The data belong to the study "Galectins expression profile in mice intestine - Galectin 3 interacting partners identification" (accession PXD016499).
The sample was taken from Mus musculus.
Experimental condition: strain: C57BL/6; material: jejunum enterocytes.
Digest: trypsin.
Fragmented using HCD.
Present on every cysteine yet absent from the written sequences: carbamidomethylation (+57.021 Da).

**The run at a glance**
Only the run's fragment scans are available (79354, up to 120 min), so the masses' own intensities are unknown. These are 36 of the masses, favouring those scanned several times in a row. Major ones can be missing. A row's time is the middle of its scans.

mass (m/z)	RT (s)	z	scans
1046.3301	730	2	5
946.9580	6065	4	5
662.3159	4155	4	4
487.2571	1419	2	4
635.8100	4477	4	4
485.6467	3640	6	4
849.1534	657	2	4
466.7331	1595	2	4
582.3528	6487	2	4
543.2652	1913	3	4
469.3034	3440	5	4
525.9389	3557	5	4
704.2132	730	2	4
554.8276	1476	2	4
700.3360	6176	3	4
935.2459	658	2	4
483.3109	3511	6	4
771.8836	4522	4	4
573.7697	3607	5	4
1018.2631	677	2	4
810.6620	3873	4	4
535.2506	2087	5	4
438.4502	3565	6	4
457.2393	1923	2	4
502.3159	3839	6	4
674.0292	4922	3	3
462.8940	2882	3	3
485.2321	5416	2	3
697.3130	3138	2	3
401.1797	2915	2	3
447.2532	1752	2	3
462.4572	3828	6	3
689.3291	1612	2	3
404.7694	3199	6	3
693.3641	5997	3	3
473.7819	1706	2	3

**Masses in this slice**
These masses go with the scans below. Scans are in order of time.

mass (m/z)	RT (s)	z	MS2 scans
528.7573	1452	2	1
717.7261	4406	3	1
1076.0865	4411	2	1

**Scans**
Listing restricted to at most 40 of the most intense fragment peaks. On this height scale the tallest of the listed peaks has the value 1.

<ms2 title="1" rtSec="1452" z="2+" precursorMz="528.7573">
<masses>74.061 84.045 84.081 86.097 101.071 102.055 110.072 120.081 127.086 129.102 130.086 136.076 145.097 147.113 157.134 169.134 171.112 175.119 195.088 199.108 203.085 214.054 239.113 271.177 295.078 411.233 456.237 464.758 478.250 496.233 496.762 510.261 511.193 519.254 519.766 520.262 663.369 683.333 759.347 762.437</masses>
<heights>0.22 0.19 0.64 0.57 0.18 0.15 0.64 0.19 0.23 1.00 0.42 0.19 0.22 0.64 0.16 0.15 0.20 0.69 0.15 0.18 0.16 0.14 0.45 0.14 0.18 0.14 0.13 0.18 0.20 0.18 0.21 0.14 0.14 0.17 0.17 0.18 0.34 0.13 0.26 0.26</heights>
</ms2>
Top hit: M(ox)M(ox)VTVTASGK
Conf.: 0.90
Peak identities:
  74.061 imm T
  84.081 imm K-NH3
  129.102 y(1)-H2O
  130.086 y(1)-NH3
  147.113 y(1)
  295.078 b(2)
  496.762 prec-CH4SO++
  663.369 y(7)
  762.437 y(8)

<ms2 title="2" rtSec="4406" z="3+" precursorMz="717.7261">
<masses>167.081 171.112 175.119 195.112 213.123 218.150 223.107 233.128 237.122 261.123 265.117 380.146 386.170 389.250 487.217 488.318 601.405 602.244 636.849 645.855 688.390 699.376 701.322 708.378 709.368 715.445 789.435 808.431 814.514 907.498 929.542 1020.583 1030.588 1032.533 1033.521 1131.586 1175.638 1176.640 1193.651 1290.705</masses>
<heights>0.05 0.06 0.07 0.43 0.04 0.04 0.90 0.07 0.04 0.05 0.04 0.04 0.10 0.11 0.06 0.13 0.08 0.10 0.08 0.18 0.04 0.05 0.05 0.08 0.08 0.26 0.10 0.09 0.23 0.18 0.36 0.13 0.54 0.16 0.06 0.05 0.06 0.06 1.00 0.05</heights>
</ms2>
Top hit: VAAATGHTVVLVDQTEDILAK
Conf.: 0.90
Peak identities:
  171.112 b(2)
  218.150 y(2)
  688.390 y(6)
  709.368 b(8)
  789.435 y(7)
  808.431 b(9)
  907.498 b(10)
  1020.583 b(11)
  1131.586 y(10)

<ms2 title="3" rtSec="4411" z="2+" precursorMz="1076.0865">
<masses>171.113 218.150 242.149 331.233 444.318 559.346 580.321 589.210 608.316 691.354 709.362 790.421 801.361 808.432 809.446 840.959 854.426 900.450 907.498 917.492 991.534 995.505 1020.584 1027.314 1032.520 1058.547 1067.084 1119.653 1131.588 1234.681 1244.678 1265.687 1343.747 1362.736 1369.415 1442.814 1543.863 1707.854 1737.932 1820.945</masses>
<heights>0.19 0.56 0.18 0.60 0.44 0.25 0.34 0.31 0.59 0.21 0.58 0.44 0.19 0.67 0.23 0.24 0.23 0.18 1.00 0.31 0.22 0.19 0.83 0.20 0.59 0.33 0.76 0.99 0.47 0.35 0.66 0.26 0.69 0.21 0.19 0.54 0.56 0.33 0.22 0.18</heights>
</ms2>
Same neutral mass as scan 2, at another charge and at about the same time. Shared peaks include that scan's b(2), b(8), b(9), b(10), b(11), y(2) and y(10).
Top hit: VAAATGHTVVLVDQTEDILAK
Conf.: 0.99
Peak identities:
  171.113 b(2)
  218.150 y(2)
  242.149 b(3)
  331.233 y(3)
  444.318 y(4)
  559.346 y(5)
  580.321 a(7)
  608.316 b(7)
  691.354 b(8)-H2O
  709.362 b(8)
  790.421 b(9)-H2O
  808.432 b(9)
  840.959 y(15)++
  854.426 b(17)++
  907.498 b(10)
  917.492 y(8)
  1020.584 b(11)
  1032.520 y(9)
  1067.084 prec-H2O++
  1119.653 b(12)
  1131.588 y(10)
  1234.681 b(13)
  1244.678 y(11)
  1343.747 y(12)
  1362.736 b(14)
  1442.814 y(13)
  1543.863 y(14)
  1707.854 b(17)
  1737.932 y(16)
  1820.945 b(18)

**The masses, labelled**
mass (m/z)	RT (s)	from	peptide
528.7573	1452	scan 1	M(ox)M(ox)VTVTASGK
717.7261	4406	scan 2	VAAATGHTVVLVDQTEDILAK
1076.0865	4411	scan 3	VAAATGHTVVLVDQTEDILAK